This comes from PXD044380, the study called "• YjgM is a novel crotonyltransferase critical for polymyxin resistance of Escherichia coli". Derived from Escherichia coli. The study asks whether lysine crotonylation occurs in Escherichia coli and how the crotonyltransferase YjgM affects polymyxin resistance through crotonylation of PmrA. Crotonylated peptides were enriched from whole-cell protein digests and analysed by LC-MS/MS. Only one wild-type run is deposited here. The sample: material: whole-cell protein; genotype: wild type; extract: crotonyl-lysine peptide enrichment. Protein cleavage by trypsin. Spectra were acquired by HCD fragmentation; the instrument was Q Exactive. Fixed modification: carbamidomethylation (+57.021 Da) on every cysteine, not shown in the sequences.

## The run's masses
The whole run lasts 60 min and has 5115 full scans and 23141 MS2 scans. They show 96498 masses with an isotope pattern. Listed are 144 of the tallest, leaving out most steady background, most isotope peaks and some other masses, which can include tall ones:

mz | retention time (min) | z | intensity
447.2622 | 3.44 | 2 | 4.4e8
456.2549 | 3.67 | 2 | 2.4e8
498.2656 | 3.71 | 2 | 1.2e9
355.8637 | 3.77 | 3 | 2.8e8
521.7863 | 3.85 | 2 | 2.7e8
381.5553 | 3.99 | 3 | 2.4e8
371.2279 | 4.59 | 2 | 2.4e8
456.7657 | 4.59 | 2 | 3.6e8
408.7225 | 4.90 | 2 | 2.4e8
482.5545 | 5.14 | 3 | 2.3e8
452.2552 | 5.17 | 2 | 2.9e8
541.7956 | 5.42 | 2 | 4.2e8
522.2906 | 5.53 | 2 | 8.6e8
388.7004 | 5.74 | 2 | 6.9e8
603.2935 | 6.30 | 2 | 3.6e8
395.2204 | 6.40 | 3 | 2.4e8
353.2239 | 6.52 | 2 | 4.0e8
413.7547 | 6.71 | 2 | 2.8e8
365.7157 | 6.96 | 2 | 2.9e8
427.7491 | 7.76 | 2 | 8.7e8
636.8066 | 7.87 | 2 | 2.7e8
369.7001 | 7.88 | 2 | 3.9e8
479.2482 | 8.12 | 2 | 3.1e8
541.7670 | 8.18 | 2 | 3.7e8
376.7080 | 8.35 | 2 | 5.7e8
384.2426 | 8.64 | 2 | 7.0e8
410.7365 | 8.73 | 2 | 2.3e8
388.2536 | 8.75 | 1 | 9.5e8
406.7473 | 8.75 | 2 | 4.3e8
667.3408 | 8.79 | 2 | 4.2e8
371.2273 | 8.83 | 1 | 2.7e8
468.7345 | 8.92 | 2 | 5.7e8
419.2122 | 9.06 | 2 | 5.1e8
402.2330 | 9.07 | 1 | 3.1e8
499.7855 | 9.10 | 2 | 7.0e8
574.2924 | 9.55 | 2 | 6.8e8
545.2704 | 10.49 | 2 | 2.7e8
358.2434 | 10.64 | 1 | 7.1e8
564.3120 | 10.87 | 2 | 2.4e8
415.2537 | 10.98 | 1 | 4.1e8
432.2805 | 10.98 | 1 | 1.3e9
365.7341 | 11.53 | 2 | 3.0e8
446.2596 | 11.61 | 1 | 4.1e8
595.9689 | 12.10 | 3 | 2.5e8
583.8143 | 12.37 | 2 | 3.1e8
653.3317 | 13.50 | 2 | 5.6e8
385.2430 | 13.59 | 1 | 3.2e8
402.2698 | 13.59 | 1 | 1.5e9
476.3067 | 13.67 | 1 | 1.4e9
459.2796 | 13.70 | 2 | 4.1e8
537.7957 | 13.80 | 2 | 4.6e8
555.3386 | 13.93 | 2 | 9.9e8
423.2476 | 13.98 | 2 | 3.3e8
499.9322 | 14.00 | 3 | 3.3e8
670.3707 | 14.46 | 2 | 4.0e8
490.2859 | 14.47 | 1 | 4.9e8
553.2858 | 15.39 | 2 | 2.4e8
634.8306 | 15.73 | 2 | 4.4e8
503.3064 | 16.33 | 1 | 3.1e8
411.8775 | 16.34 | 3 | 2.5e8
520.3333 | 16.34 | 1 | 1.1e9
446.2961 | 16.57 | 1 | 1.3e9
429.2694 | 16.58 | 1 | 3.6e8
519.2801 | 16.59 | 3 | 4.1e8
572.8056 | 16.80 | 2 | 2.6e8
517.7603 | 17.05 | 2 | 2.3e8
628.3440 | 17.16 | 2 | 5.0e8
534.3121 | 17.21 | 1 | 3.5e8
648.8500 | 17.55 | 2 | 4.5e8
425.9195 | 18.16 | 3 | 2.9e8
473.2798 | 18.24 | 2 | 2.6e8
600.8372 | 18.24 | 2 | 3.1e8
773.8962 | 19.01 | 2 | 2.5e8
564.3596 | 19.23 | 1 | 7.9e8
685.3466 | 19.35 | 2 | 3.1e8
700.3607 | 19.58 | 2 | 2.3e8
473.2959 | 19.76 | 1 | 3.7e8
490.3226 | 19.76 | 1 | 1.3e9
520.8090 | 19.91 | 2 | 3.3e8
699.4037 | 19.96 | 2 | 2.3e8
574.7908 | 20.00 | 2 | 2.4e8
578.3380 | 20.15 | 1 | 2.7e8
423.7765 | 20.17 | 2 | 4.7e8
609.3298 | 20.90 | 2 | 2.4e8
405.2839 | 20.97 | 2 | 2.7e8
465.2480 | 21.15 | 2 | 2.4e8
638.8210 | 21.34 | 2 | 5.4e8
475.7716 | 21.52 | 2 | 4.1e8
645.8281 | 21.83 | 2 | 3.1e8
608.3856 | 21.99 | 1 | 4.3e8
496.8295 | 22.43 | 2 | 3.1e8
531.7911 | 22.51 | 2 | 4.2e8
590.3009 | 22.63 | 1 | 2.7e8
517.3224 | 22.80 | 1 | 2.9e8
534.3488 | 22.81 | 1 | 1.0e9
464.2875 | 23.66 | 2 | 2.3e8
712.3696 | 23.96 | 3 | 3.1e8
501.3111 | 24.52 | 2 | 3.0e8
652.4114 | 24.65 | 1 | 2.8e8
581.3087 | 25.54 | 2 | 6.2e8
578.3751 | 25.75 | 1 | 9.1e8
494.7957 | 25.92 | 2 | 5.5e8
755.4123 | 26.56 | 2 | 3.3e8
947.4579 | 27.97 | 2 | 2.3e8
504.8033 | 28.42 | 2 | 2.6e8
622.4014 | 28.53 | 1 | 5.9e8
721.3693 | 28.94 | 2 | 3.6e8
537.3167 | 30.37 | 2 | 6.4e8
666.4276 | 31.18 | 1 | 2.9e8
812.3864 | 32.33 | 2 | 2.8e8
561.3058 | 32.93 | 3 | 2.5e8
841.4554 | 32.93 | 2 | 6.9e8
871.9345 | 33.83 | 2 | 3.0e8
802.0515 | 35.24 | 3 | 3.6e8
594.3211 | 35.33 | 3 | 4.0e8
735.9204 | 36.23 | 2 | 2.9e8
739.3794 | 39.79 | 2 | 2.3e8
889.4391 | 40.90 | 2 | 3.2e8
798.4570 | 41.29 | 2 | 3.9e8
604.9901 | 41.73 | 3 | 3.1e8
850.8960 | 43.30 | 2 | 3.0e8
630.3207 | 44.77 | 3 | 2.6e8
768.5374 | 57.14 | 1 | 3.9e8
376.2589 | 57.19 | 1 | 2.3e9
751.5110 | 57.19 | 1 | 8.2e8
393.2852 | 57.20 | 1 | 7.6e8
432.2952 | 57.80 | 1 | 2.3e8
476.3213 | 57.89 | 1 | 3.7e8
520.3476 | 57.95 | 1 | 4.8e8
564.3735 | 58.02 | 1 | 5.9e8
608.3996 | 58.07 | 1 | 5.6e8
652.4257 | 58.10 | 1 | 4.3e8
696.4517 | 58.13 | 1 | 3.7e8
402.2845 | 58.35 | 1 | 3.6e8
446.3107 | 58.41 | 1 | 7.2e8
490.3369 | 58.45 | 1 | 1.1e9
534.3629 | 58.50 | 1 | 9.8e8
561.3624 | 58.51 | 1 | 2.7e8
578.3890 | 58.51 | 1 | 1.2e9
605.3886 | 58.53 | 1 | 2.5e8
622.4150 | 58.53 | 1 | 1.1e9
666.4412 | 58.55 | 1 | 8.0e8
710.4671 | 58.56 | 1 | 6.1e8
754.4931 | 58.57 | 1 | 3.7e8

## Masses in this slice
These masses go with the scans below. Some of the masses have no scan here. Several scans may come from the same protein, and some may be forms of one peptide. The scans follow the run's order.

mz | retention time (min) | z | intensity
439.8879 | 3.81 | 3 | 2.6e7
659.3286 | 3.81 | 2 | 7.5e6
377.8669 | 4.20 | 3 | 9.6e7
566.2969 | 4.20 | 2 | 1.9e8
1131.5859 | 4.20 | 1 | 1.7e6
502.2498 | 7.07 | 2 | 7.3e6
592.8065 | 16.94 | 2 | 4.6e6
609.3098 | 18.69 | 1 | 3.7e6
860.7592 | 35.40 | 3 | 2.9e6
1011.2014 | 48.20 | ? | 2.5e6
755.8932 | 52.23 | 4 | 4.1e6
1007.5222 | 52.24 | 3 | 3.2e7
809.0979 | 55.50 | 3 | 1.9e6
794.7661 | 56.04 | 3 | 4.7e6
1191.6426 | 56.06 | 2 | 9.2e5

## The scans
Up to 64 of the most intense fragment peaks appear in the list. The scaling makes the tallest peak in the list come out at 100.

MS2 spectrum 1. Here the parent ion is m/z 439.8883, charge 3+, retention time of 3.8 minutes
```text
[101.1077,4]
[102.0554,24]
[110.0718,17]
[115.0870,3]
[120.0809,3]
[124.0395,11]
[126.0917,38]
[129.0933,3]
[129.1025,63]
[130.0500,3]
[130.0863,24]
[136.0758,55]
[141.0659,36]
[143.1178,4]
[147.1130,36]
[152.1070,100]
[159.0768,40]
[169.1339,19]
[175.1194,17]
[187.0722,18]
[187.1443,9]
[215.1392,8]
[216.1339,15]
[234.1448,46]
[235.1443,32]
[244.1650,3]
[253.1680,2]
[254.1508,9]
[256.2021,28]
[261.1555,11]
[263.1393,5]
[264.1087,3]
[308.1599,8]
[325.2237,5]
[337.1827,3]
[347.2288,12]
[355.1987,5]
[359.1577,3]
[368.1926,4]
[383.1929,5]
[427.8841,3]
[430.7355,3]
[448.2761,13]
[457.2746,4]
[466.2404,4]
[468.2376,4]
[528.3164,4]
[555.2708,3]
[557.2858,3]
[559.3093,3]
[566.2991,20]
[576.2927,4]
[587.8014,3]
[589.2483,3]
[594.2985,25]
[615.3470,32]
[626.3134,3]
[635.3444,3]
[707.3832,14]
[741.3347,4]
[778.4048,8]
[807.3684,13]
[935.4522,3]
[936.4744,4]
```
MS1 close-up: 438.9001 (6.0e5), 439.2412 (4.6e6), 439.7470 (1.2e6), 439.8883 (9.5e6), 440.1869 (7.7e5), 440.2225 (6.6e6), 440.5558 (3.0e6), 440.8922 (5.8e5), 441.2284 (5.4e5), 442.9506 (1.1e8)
ID: GEK(+68.03)KDDETLSK (98%)
Source protein: Phosphoglycerate kinase (pgk, P0A799)
Ion assignments: K immonium (101.1077); E immonium (102.0554); y1-H2O (129.1025); y1-NH3 (130.0863); y1 (147.1130); a2 (159.0768); b2 (187.0722); y2-H2O (216.1339); y2 (234.1448); y3 (347.2288); a3 (355.1987); int(KDD) (359.1577); b3 (383.1929); y4 (448.2761); y8 2+ (468.2376); y5-H2O (559.3093); y9 2+ (566.2991); b5 (626.3134); b6 (741.3347); y7 (807.3684)

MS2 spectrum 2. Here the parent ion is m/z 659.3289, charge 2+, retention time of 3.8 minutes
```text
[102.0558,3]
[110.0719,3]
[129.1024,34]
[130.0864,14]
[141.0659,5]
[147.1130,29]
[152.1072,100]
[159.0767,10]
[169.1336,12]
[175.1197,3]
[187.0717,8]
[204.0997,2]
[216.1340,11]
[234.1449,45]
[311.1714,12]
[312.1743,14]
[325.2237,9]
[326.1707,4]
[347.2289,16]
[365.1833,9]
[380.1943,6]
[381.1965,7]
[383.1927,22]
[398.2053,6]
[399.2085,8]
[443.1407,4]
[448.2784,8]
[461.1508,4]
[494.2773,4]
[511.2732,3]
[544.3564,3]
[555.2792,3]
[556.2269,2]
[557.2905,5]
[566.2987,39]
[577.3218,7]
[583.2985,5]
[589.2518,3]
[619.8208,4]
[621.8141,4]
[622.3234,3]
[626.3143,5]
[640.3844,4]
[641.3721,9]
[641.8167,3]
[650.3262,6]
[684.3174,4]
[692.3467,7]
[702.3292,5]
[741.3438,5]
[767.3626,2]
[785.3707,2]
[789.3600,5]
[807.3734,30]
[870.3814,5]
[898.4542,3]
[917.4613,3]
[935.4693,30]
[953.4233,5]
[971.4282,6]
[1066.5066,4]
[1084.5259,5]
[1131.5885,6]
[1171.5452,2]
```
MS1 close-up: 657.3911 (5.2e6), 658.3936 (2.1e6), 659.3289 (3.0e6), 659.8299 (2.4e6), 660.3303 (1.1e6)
Same neutral mass as scan 1, in a different charge state and at about the same time. Recurring here: that scan's b5, b6, y1, y2, y3, y4, y7 and y9 2+.
ID: GEK(+68.03)KDDETLSK (99%)
Source protein: Phosphoglycerate kinase (pgk, P0A799)
Ion assignments: E immonium (102.0558); y1-H2O (129.1024); y1-NH3 (130.0864); y1 (147.1130); a2 (159.0767); b2 (187.0717); y2-H2O (216.1340); y2 (234.1449); int(K(+68.03)K) (325.2237); int(EK(+68.03)) (326.1707); y3 (347.2289); b3-H2O (365.1833); b3 (383.1927); y4 (448.2784); int(DDET) (461.1508); int(K(+68.03)KDD) (555.2792); y9-H2O 2+ (557.2905); y9 2+ (566.2987); y5 (577.3218); y10-H2O 2+ (621.8141); b5 (626.3143); prec-H2O 2+ (650.3262); y6 (692.3467); b6 (741.3438); y7-H2O (789.3600); y7 (807.3734); b7 (870.3814); y8-H2O (917.4613); y8 (935.4693); b8-H2O (953.4233); b8 (971.4282); b9-H2O (1066.5066); b9 (1084.5259); y9 (1131.5885); b10 (1171.5452)

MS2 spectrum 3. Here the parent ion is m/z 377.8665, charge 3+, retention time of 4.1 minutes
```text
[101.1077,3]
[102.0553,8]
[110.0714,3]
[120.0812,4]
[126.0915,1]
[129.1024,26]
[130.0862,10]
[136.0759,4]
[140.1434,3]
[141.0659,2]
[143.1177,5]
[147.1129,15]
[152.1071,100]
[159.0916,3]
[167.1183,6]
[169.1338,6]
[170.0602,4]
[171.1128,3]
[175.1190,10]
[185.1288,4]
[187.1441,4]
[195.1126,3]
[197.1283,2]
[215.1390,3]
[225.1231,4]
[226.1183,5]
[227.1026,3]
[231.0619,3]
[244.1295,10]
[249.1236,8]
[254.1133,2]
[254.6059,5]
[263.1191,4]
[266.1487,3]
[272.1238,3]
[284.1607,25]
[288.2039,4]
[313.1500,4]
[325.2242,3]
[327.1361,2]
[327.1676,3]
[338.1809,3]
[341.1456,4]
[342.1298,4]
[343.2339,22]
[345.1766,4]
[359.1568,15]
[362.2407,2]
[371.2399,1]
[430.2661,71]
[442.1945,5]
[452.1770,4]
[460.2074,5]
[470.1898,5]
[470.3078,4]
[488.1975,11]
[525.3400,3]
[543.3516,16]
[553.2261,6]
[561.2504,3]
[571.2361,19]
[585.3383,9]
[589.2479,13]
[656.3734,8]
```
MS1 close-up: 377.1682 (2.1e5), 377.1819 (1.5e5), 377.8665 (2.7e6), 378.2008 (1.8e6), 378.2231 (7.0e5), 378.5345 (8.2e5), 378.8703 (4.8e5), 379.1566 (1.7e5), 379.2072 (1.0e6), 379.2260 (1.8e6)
ID: KDDETLSK(+68.03)K (99%)
Source protein: Phosphoglycerate kinase (pgk, P0A799)
Ion assignments: a1 (101.1077); E immonium (102.0553); y1-H2O (129.1024); y1-NH3 (130.0862); y1 (147.1129); int(TL-CO) (187.1441); int(TL-H2O) (197.1283); int(TL) (215.1390); b2-H2O (226.1183); b2-NH3 (227.1026); int(DD) (231.0619); b2 (244.1295); int(SK(+68.03)-H2O) (266.1487); int(SK(+68.03)) (284.1607); y2-H2O (325.2242); b3-H2O (341.1456); b3-NH3 (342.1298); y2 (343.2339); b3 (359.1568); y3 (430.2661); a4 (460.2074); b4-H2O (470.1898); b4 (488.1975); y4-H2O (525.3400); y4 (543.3516); a5 (561.2504); b5-H2O (571.2361); b5 (589.2479)

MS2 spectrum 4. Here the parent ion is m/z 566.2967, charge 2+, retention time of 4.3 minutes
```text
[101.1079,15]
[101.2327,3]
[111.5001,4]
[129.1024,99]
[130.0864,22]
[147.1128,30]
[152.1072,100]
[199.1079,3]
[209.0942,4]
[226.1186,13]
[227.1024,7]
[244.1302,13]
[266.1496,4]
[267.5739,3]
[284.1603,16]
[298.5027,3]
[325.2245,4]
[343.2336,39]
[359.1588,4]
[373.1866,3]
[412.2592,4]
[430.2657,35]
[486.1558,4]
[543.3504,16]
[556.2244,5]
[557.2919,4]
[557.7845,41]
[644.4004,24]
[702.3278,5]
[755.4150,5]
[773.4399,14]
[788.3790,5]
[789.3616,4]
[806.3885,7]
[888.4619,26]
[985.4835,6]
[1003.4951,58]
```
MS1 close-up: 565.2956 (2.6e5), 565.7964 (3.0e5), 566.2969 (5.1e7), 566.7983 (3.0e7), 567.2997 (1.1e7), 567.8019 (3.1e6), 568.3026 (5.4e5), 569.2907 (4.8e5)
The same neutral mass as scan 3, in a different charge state and at about the same time. Recurring here: scan 3's b2, b3, y1, y2, y3 and y4.
ID: KDDETLSK(+68.03)K (99%)
Source protein: Phosphoglycerate kinase (pgk, P0A799)
Ion assignments: a1 (101.1079); y1-H2O (129.1024); y1-NH3 (130.0864); y1 (147.1128); b2-H2O (226.1186); b2-NH3 (227.1024); b2 (244.1302); int(SK(+68.03)-H2O) (266.1496); int(SK(+68.03)) (284.1603); y2-H2O (325.2245); y2 (343.2336); b3 (359.1588); y3-H2O (412.2592); y3 (430.2657); y4 (543.3504); prec-H2O 2+ (557.2919); prec-NH3 2+ (557.7845); y5 (644.4004); b6 (702.3278); y6 (773.4399); b7 (789.3616); y7 (888.4619); b8 (985.4835); y8 (1003.4951)

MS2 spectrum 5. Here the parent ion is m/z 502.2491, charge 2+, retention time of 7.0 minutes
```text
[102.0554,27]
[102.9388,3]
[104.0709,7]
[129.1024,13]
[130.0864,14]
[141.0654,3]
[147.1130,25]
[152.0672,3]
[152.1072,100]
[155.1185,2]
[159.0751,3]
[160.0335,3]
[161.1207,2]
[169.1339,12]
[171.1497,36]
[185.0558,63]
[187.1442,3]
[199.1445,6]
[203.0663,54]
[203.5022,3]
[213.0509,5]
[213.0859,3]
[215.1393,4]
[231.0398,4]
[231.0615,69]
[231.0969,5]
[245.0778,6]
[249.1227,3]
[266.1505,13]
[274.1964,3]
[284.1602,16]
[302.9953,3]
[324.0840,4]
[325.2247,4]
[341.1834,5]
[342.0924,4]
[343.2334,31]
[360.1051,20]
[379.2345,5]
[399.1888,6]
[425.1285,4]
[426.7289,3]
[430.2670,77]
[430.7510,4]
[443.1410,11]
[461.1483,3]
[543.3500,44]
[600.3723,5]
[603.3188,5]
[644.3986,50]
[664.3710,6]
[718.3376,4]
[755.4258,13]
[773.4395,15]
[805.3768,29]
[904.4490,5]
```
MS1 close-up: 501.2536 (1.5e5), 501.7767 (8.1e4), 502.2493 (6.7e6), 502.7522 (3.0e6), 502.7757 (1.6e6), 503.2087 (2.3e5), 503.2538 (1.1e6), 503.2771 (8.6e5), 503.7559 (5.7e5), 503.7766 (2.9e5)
Compared with scan 3, this peptide measures about 128.09 Da lighter. Shared peaks include scan 3's y1, y2, y3 and y4. Shifted by that mass: scan 3's b3 to 231.0615 (b2 here), b4 to 360.1051 (b3 here), b5 to 461.1483 (b4 here).
ID: DDETLSK(+68.03)K (99%)
Source protein: Phosphoglycerate kinase (pgk, P0A799)
Ion assignments: E immonium (102.0554); y1-H2O (129.1024); y1-NH3 (130.0864); y1 (147.1130); int(TL-CO) (187.1442); a2 (203.0663); b2-H2O (213.0509); int(ET-H2O) (213.0859); int(TL) (215.1393); b2 (231.0615); int(ET) (231.0969); int(DE) (245.0778); int(SK(+68.03)-H2O) (266.1505); int(SK(+68.03)) (284.1602); y2-H2O (325.2247); b3-H2O (342.0924); y2 (343.2334); b3 (360.1051); y3 (430.2670); b4-H2O (443.1410); b4 (461.1483); y4 (543.3500); y5 (644.3986); y6-H2O (755.4258); y6 (773.4395)

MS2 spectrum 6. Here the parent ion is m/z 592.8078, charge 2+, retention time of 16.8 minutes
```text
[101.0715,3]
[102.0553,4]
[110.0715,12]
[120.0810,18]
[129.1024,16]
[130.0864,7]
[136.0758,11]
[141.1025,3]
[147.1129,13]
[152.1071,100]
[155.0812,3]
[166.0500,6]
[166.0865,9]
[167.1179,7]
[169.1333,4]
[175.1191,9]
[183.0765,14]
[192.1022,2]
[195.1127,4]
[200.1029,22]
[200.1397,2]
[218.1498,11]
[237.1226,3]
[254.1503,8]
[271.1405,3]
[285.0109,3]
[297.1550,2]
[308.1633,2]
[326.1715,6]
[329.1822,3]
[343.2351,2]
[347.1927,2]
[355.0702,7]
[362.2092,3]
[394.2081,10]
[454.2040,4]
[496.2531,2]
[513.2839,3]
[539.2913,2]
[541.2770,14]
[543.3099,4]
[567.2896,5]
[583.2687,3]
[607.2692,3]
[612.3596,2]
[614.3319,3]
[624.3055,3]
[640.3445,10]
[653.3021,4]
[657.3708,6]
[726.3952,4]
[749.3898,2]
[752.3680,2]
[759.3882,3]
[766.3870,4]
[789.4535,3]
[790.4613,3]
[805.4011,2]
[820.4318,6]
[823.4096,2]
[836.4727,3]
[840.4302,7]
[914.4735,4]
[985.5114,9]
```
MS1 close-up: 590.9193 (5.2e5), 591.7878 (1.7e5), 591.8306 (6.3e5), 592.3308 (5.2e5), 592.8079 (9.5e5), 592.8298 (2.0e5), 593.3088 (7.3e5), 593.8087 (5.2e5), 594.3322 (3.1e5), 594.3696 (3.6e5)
ID: AQASTHGIGK(+68.03)F (90%)
Source protein: Phosphoglycerate kinase (pgk, P0A799)
Ion assignments: Q immonium (101.0715); H immonium (110.0715); F immonium (120.0810); y1 (166.0865); b2-NH3 (183.0765); b2 (200.1029); b3 (271.1405); y2 (362.2092); b7 (653.3021); y6 (726.3952); b8 (766.3870); b9-H2O (805.4011); b9 (823.4096); y8 (914.4735); y9 (985.5114)

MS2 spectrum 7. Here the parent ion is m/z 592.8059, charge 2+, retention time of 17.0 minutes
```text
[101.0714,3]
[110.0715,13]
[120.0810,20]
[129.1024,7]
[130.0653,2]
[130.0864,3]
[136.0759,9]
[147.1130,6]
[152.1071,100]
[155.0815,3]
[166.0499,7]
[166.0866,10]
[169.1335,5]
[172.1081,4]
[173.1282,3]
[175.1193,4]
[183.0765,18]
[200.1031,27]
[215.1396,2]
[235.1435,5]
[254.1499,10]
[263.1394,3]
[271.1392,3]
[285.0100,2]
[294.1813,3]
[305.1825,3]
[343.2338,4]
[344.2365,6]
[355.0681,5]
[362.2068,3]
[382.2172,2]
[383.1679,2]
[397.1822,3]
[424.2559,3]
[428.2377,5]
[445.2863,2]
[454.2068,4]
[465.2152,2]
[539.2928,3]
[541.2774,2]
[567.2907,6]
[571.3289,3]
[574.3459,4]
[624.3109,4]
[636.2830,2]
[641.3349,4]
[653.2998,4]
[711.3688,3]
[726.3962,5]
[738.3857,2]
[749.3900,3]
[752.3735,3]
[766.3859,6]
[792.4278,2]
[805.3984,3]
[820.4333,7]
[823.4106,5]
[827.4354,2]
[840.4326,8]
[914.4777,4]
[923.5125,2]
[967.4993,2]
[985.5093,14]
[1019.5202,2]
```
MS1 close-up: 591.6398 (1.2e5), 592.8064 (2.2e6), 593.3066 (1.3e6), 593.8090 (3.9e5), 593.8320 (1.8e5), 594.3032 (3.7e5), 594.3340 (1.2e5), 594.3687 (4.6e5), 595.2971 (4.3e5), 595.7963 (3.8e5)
The same precursor as scan 6 and at about the same time. Shared peaks include that scan's b7, b8, b9, y1, y2, y6, y8 and y9.
ID: AQASTHGIGK(+68.03)F (90%)
Source protein: Phosphoglycerate kinase (pgk, P0A799)
Ion assignments: Q immonium (101.0714); H immonium (110.0715); F immonium (120.0810); y1 (166.0866); a2 (172.1081); b2-NH3 (183.0765); b2 (200.1031); b3 (271.1392); y2 (362.2068); int(STHG) (383.1679); int(ASTH) (397.1822); int(GIGK(+68.03)) (424.2559); b7-NH3 (636.2830); b7 (653.2998); y6 (726.3962); a8 (738.3857); b8 (766.3859); b9-H2O (805.3984); b9 (823.4106); y7 (827.4354); y8 (914.4777); y9-H2O (967.4993); y9 (985.5093); b10 (1019.5202)

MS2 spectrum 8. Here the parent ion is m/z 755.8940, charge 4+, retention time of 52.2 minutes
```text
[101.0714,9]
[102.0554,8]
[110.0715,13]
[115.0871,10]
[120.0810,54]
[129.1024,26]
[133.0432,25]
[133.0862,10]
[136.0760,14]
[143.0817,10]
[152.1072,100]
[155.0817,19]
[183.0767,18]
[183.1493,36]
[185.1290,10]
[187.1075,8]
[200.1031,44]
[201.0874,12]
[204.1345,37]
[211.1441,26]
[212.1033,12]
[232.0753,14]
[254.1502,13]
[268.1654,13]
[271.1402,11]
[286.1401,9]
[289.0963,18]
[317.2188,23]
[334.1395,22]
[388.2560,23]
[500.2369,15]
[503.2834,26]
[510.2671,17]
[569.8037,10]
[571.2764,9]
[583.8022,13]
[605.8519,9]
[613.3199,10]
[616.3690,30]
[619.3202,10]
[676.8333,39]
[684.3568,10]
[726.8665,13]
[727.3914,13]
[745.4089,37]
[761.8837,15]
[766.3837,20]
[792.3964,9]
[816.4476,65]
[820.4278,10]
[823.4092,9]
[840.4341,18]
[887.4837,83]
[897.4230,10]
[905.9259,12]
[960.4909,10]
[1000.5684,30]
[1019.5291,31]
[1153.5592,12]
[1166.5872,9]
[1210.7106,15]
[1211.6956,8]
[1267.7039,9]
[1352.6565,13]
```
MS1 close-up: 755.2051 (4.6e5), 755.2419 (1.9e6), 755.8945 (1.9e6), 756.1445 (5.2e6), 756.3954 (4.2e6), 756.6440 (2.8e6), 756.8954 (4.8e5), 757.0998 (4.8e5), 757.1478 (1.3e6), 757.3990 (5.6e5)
Against scan 6, the neutral mass is about 1835.95 Da heavier. The peaks in common include that scan's b2, b3, b8 and b9.
ID: AQASTHGIGK(+68.03)FADVACAGPLLAAELDALGK (99%)
Source protein: Phosphoglycerate kinase (pgk, P0A799)
Ion assignments: Q immonium (101.0714); E immonium (102.0554); H immonium (110.0715); int(AA-CO) (115.0871); F immonium (120.0810); y1-H2O (129.1024); C(cam) immonium (133.0432); int(AA) (143.0817); int(GP) (155.0817); b2-NH3 (183.0767); int(PL-CO) (183.1493); int(LA) (185.1290); y2-NH3 (187.1075); b2 (200.1031); int(AE) (201.0874); y2 (204.1345); int(PL) (211.1441); int(AC) (232.0753); int(GK(+68.03)) (254.1502); int(GPL) (268.1654); b3 (271.1402); int(ADV) (286.1401); int(CAG) (289.0963); y3 (317.2188); int(FAD) (334.1395); y4 (388.2560); y5 (503.2834); b10 2+ (510.2671); b11 2+ (583.8022); y12 2+ (605.8519); y6 (616.3690); b12 2+ (619.3202); b13 2+ (676.8333); y7 (745.4089); b15 2+ (761.8837); b8 (766.3837); y8 (816.4476); b9 (823.4092); y9 (887.4837); b18-NH3 2+ (897.4230); b18 2+ (905.9259); y10 (1000.5684); b10 (1019.5291); b11 (1166.5872); y12 (1210.7106); b13 (1352.6565)

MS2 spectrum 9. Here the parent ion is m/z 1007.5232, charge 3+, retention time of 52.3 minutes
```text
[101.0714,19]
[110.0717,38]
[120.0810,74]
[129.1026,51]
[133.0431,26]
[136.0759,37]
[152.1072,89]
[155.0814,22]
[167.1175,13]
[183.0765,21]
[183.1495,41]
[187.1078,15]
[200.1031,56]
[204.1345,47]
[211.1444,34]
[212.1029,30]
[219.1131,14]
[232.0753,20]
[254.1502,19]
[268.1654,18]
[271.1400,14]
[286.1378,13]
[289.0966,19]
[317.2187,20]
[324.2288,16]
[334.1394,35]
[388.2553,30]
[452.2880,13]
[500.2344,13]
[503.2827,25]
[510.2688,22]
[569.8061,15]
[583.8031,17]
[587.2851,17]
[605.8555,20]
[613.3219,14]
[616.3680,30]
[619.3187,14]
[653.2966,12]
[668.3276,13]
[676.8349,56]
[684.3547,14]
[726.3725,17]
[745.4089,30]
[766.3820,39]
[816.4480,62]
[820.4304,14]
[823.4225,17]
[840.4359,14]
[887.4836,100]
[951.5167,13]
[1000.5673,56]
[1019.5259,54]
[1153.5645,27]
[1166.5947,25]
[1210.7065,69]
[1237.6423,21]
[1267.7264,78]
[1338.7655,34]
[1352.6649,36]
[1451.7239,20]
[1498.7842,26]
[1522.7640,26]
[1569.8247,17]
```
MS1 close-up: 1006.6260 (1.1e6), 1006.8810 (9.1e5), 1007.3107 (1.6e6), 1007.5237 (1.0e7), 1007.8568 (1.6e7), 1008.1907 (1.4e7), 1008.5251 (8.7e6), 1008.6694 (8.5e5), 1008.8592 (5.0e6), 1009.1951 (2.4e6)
Same neutral mass as scan 8, at another charge and at about the same time. Recurring here: that scan's y5, y6, y7, y8, y9, y10, y12 and y12 2+.
ID: AQASTHGIGK(+68.03)FADVACAGPLLAAELDALGK (99%)
Source protein: Phosphoglycerate kinase (pgk, P0A799)
Ion assignments: Q immonium (101.0714); H immonium (110.0717); F immonium (120.0810); y1-H2O (129.1026); C(cam) immonium (133.0431); int(GP) (155.0814); b2-NH3 (183.0765); int(PL-CO) (183.1495); y2-NH3 (187.1078); b2 (200.1031); y2 (204.1345); int(PL) (211.1444); int(FA) (219.1131); int(AC) (232.0753); int(GK(+68.03)) (254.1502); int(GPL) (268.1654); b3 (271.1400); int(ADV) (286.1378); int(CAG) (289.0966); y3 (317.2187); int(PLL) (324.2288); int(FAD) (334.1394); y4 (388.2553); y5 (503.2827); b10 2+ (510.2688); b11 2+ (583.8031); y12 2+ (605.8555); y6 (616.3680); b12 2+ (619.3187); b7 (653.2966); b13-NH3 2+ (668.3276); b13 2+ (676.8349); b14 2+ (726.3725); y7 (745.4089); b8 (766.3820); y8 (816.4480); y9 (887.4836); y10 (1000.5673); b10 (1019.5259); b11 (1166.5947); y12 (1210.7065); b12 (1237.6423); y13 (1267.7264); y14 (1338.7655); b13 (1352.6649); b14 (1451.7239); y15 (1498.7842); b15 (1522.7640); y16 (1569.8247)

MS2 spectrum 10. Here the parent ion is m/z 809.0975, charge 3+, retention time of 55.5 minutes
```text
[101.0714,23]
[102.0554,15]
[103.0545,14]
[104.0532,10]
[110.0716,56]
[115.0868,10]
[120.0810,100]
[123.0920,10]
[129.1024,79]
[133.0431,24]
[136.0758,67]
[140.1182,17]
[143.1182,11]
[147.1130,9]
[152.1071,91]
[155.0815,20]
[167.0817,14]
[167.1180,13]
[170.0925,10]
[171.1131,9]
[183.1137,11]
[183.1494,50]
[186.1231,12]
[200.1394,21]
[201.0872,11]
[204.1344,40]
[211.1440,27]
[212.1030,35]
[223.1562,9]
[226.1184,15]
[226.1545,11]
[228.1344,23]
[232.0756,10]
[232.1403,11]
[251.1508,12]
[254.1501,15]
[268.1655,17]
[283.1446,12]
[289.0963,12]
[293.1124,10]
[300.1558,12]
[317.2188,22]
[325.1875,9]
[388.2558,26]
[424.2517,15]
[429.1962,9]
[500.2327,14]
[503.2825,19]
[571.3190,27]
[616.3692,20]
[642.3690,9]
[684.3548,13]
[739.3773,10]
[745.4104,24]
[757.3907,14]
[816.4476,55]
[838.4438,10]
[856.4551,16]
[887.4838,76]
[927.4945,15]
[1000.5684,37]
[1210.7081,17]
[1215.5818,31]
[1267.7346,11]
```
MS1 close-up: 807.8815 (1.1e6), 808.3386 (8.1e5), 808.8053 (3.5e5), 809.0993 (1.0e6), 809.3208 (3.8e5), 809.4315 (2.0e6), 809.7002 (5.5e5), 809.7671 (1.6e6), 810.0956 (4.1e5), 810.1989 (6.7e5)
Relative to scan 8, this peptide measures about 595.28 Da lighter. The peaks in common include that scan's y4, y5, y6, y7, y8, y9, y10 and y12. Shifted by that mass: scan 8's b8 to 171.1131 (b2 here), b9 to 228.1344 (b3 here), b10 to 424.2517 (b4 here), b11 to 571.3190 (b5 here), b13 to 757.3907 (b7 here).
ID: GIGK(+68.03)FADVACAGPLLAAELDALGK (90%)
Source protein: Phosphoglycerate kinase (pgk, P0A799)
Ion assignments: E immonium (102.0554); F immonium (120.0810); y1-H2O (129.1024); C(cam) immonium (133.0431); a2 (143.1182); y1 (147.1130); int(GP) (155.0815); b2 (171.1131); int(PL-CO) (183.1494); y2-H2O (186.1231); a3 (200.1394); int(AE) (201.0872); y2 (204.1344); int(PL) (211.1440); int(AGP) (226.1184); int(GK(+68.03)-CO) (226.1545); b3 (228.1344); int(AC) (232.0756); int(GK(+68.03)) (254.1501); int(GPL) (268.1655); int(CAG) (289.0963); int(LDA) (300.1558); y3 (317.2188); y4 (388.2558); b4 (424.2517); int(AELD) (429.1962); y5 (503.2825); b5 (571.3190); y6 (616.3692); b7-H2O (739.3773); y7 (745.4104); b7 (757.3907); y8 (816.4476); b8-H2O (838.4438); b8 (856.4551); y9 (887.4838); b9 (927.4945); y10 (1000.5684); y12 (1210.7081); b12 (1215.5818); y13 (1267.7346)

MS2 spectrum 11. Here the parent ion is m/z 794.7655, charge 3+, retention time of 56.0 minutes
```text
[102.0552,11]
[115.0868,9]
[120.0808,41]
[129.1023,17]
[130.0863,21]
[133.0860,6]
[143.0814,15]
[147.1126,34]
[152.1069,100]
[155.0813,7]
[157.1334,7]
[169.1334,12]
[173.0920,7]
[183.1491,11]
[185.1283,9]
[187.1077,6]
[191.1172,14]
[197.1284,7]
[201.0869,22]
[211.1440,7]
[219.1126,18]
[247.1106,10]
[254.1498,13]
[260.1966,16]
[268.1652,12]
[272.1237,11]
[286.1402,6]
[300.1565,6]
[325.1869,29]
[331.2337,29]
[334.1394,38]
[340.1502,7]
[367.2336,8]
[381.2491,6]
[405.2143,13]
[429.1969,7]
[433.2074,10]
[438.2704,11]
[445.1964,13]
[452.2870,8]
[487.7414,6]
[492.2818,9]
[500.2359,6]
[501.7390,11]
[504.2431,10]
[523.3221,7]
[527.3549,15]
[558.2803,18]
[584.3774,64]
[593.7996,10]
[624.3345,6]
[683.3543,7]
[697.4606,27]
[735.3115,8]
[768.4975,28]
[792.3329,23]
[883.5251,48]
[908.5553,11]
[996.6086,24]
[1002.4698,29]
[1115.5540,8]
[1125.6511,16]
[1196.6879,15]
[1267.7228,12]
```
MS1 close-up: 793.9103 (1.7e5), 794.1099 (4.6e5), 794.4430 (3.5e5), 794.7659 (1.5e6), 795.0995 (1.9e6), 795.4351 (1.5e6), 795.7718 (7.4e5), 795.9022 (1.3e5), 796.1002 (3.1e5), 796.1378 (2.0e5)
ID: FADVACAGPLLAAELDALGK(+68.03)ALK (99%)
Source protein: Phosphoglycerate kinase (pgk, P0A799)
Ion assignments: E immonium (102.0552); int(AA-CO) (115.0868); F immonium (120.0808); y1-H2O (129.1023); y1-NH3 (130.0863); int(AA) (143.0814); y1 (147.1126); int(GP) (155.0813); int(LA-CO) (157.1334); int(AE-CO) (173.0920); int(PL-CO) (183.1491); int(LA) (185.1283); a2 (191.1172); int(AE) (201.0869); int(PL) (211.1440); b2 (219.1126); int(GK(+68.03)) (254.1498); y2 (260.1966); int(K(+68.03)A) (268.1652); int(AAE) (272.1237); int(ADV) (286.1402); int(LDA) (300.1565); int(GK(+68.03)A) (325.1869); y3 (331.2337); b3 (334.1394); int(LGK(+68.03)) (367.2336); int(K(+68.03)AL) (381.2491); a4 (405.2143); int(AELD) (429.1969); b4 (433.2074); int(ALGK(+68.03)) (438.2704); b5 (504.2431); y4 (527.3549); y5 (584.3774); y6 (697.4606); b7 (735.3115); y7 (768.4975); b8 (792.3329); y8 (883.5251); y9 (996.6086); b10 (1002.4698); b11 (1115.5540); y10 (1125.6511); y11 (1196.6879); y12 (1267.7228)

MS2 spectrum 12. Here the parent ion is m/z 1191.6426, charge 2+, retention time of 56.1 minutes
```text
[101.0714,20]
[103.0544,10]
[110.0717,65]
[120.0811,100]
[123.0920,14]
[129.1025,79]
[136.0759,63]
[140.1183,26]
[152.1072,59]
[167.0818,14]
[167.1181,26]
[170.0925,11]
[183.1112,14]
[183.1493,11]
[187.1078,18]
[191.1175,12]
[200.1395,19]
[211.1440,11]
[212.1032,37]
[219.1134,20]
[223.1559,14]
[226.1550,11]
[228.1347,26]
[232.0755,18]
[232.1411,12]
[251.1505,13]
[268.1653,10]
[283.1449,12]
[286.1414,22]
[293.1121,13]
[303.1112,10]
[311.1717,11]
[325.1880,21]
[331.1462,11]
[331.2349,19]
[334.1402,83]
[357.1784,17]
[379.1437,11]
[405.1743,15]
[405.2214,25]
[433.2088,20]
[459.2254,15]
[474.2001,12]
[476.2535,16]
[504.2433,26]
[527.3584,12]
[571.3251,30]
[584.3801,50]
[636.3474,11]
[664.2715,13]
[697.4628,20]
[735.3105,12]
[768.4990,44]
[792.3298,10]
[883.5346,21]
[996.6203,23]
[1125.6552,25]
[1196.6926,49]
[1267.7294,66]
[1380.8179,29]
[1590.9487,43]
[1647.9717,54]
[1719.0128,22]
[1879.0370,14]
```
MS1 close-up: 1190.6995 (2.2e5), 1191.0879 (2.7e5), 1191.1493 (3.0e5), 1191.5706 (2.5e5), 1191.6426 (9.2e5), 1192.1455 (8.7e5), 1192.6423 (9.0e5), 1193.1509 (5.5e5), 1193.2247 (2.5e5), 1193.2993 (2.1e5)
The same neutral mass as scan 11, in a different charge state and at about the same time. Recurring here: that scan's y5, y6, y7, y8, y9, y10, y11 and y12.
ID: FADVACAGPLLAAELDALGK(+68.03)ALK (99%)
Source protein: Phosphoglycerate kinase (pgk, P0A799)
Ion assignments: F immonium (120.0811); y1-H2O (129.1025); int(PL-CO) (183.1493); a2 (191.1175); int(PL) (211.1440); b2 (219.1134); int(AC) (232.0755); int(K(+68.03)A) (268.1653); int(ADV) (286.1414); int(ACA) (303.1112); int(GK(+68.03)A) (325.1880); int(VAC) (331.1462); y3 (331.2349); b3 (334.1402); int(ADVA) (357.1784); b4 (433.2088); a5 (476.2535); b5 (504.2433); y4 (527.3584); y5 (584.3801); b6 (664.2715); y6 (697.4628); b7 (735.3105); y7 (768.4990); b8 (792.3298); y8 (883.5346); y9 (996.6203); y10 (1125.6552); y11 (1196.6926); y12 (1267.7294); y13 (1380.8179); y15 (1590.9487); y16 (1647.9717); y17 (1719.0128); y18 (1879.0370)

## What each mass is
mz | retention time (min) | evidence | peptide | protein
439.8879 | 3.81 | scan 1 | GEK(+68.03)KDDETLSK | pgk
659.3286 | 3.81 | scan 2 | GEK(+68.03)KDDETLSK | pgk
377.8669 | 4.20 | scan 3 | KDDETLSK(+68.03)K | pgk
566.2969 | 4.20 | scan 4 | KDDETLSK(+68.03)K | pgk
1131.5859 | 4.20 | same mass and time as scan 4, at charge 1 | KDDETLSK(+68.03)K | pgk
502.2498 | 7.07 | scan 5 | DDETLSK(+68.03)K | pgk
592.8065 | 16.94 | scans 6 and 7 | AQASTHGIGK(+68.03)F | pgk
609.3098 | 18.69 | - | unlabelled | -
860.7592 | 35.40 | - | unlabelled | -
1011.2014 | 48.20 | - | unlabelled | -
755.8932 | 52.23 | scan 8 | AQASTHGIGK(+68.03)FADVACAGPLLAAELDALGK | pgk
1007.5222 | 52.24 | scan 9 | AQASTHGIGK(+68.03)FADVACAGPLLAAELDALGK | pgk
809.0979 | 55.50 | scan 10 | GIGK(+68.03)FADVACAGPLLAAELDALGK | pgk
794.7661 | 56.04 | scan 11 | FADVACAGPLLAAELDALGK(+68.03)ALK | pgk
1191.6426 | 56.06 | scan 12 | FADVACAGPLLAAELDALGK(+68.03)ALK | pgk

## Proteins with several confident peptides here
- Scans 1, 2, 3, 4, 5, 6, 7, 8, 9, 10, 11 and 12: 7 peptides of Phosphoglycerate kinase (pgk, P0A799). These scans cover residues 117-128 and 147-179 of its 387 residues.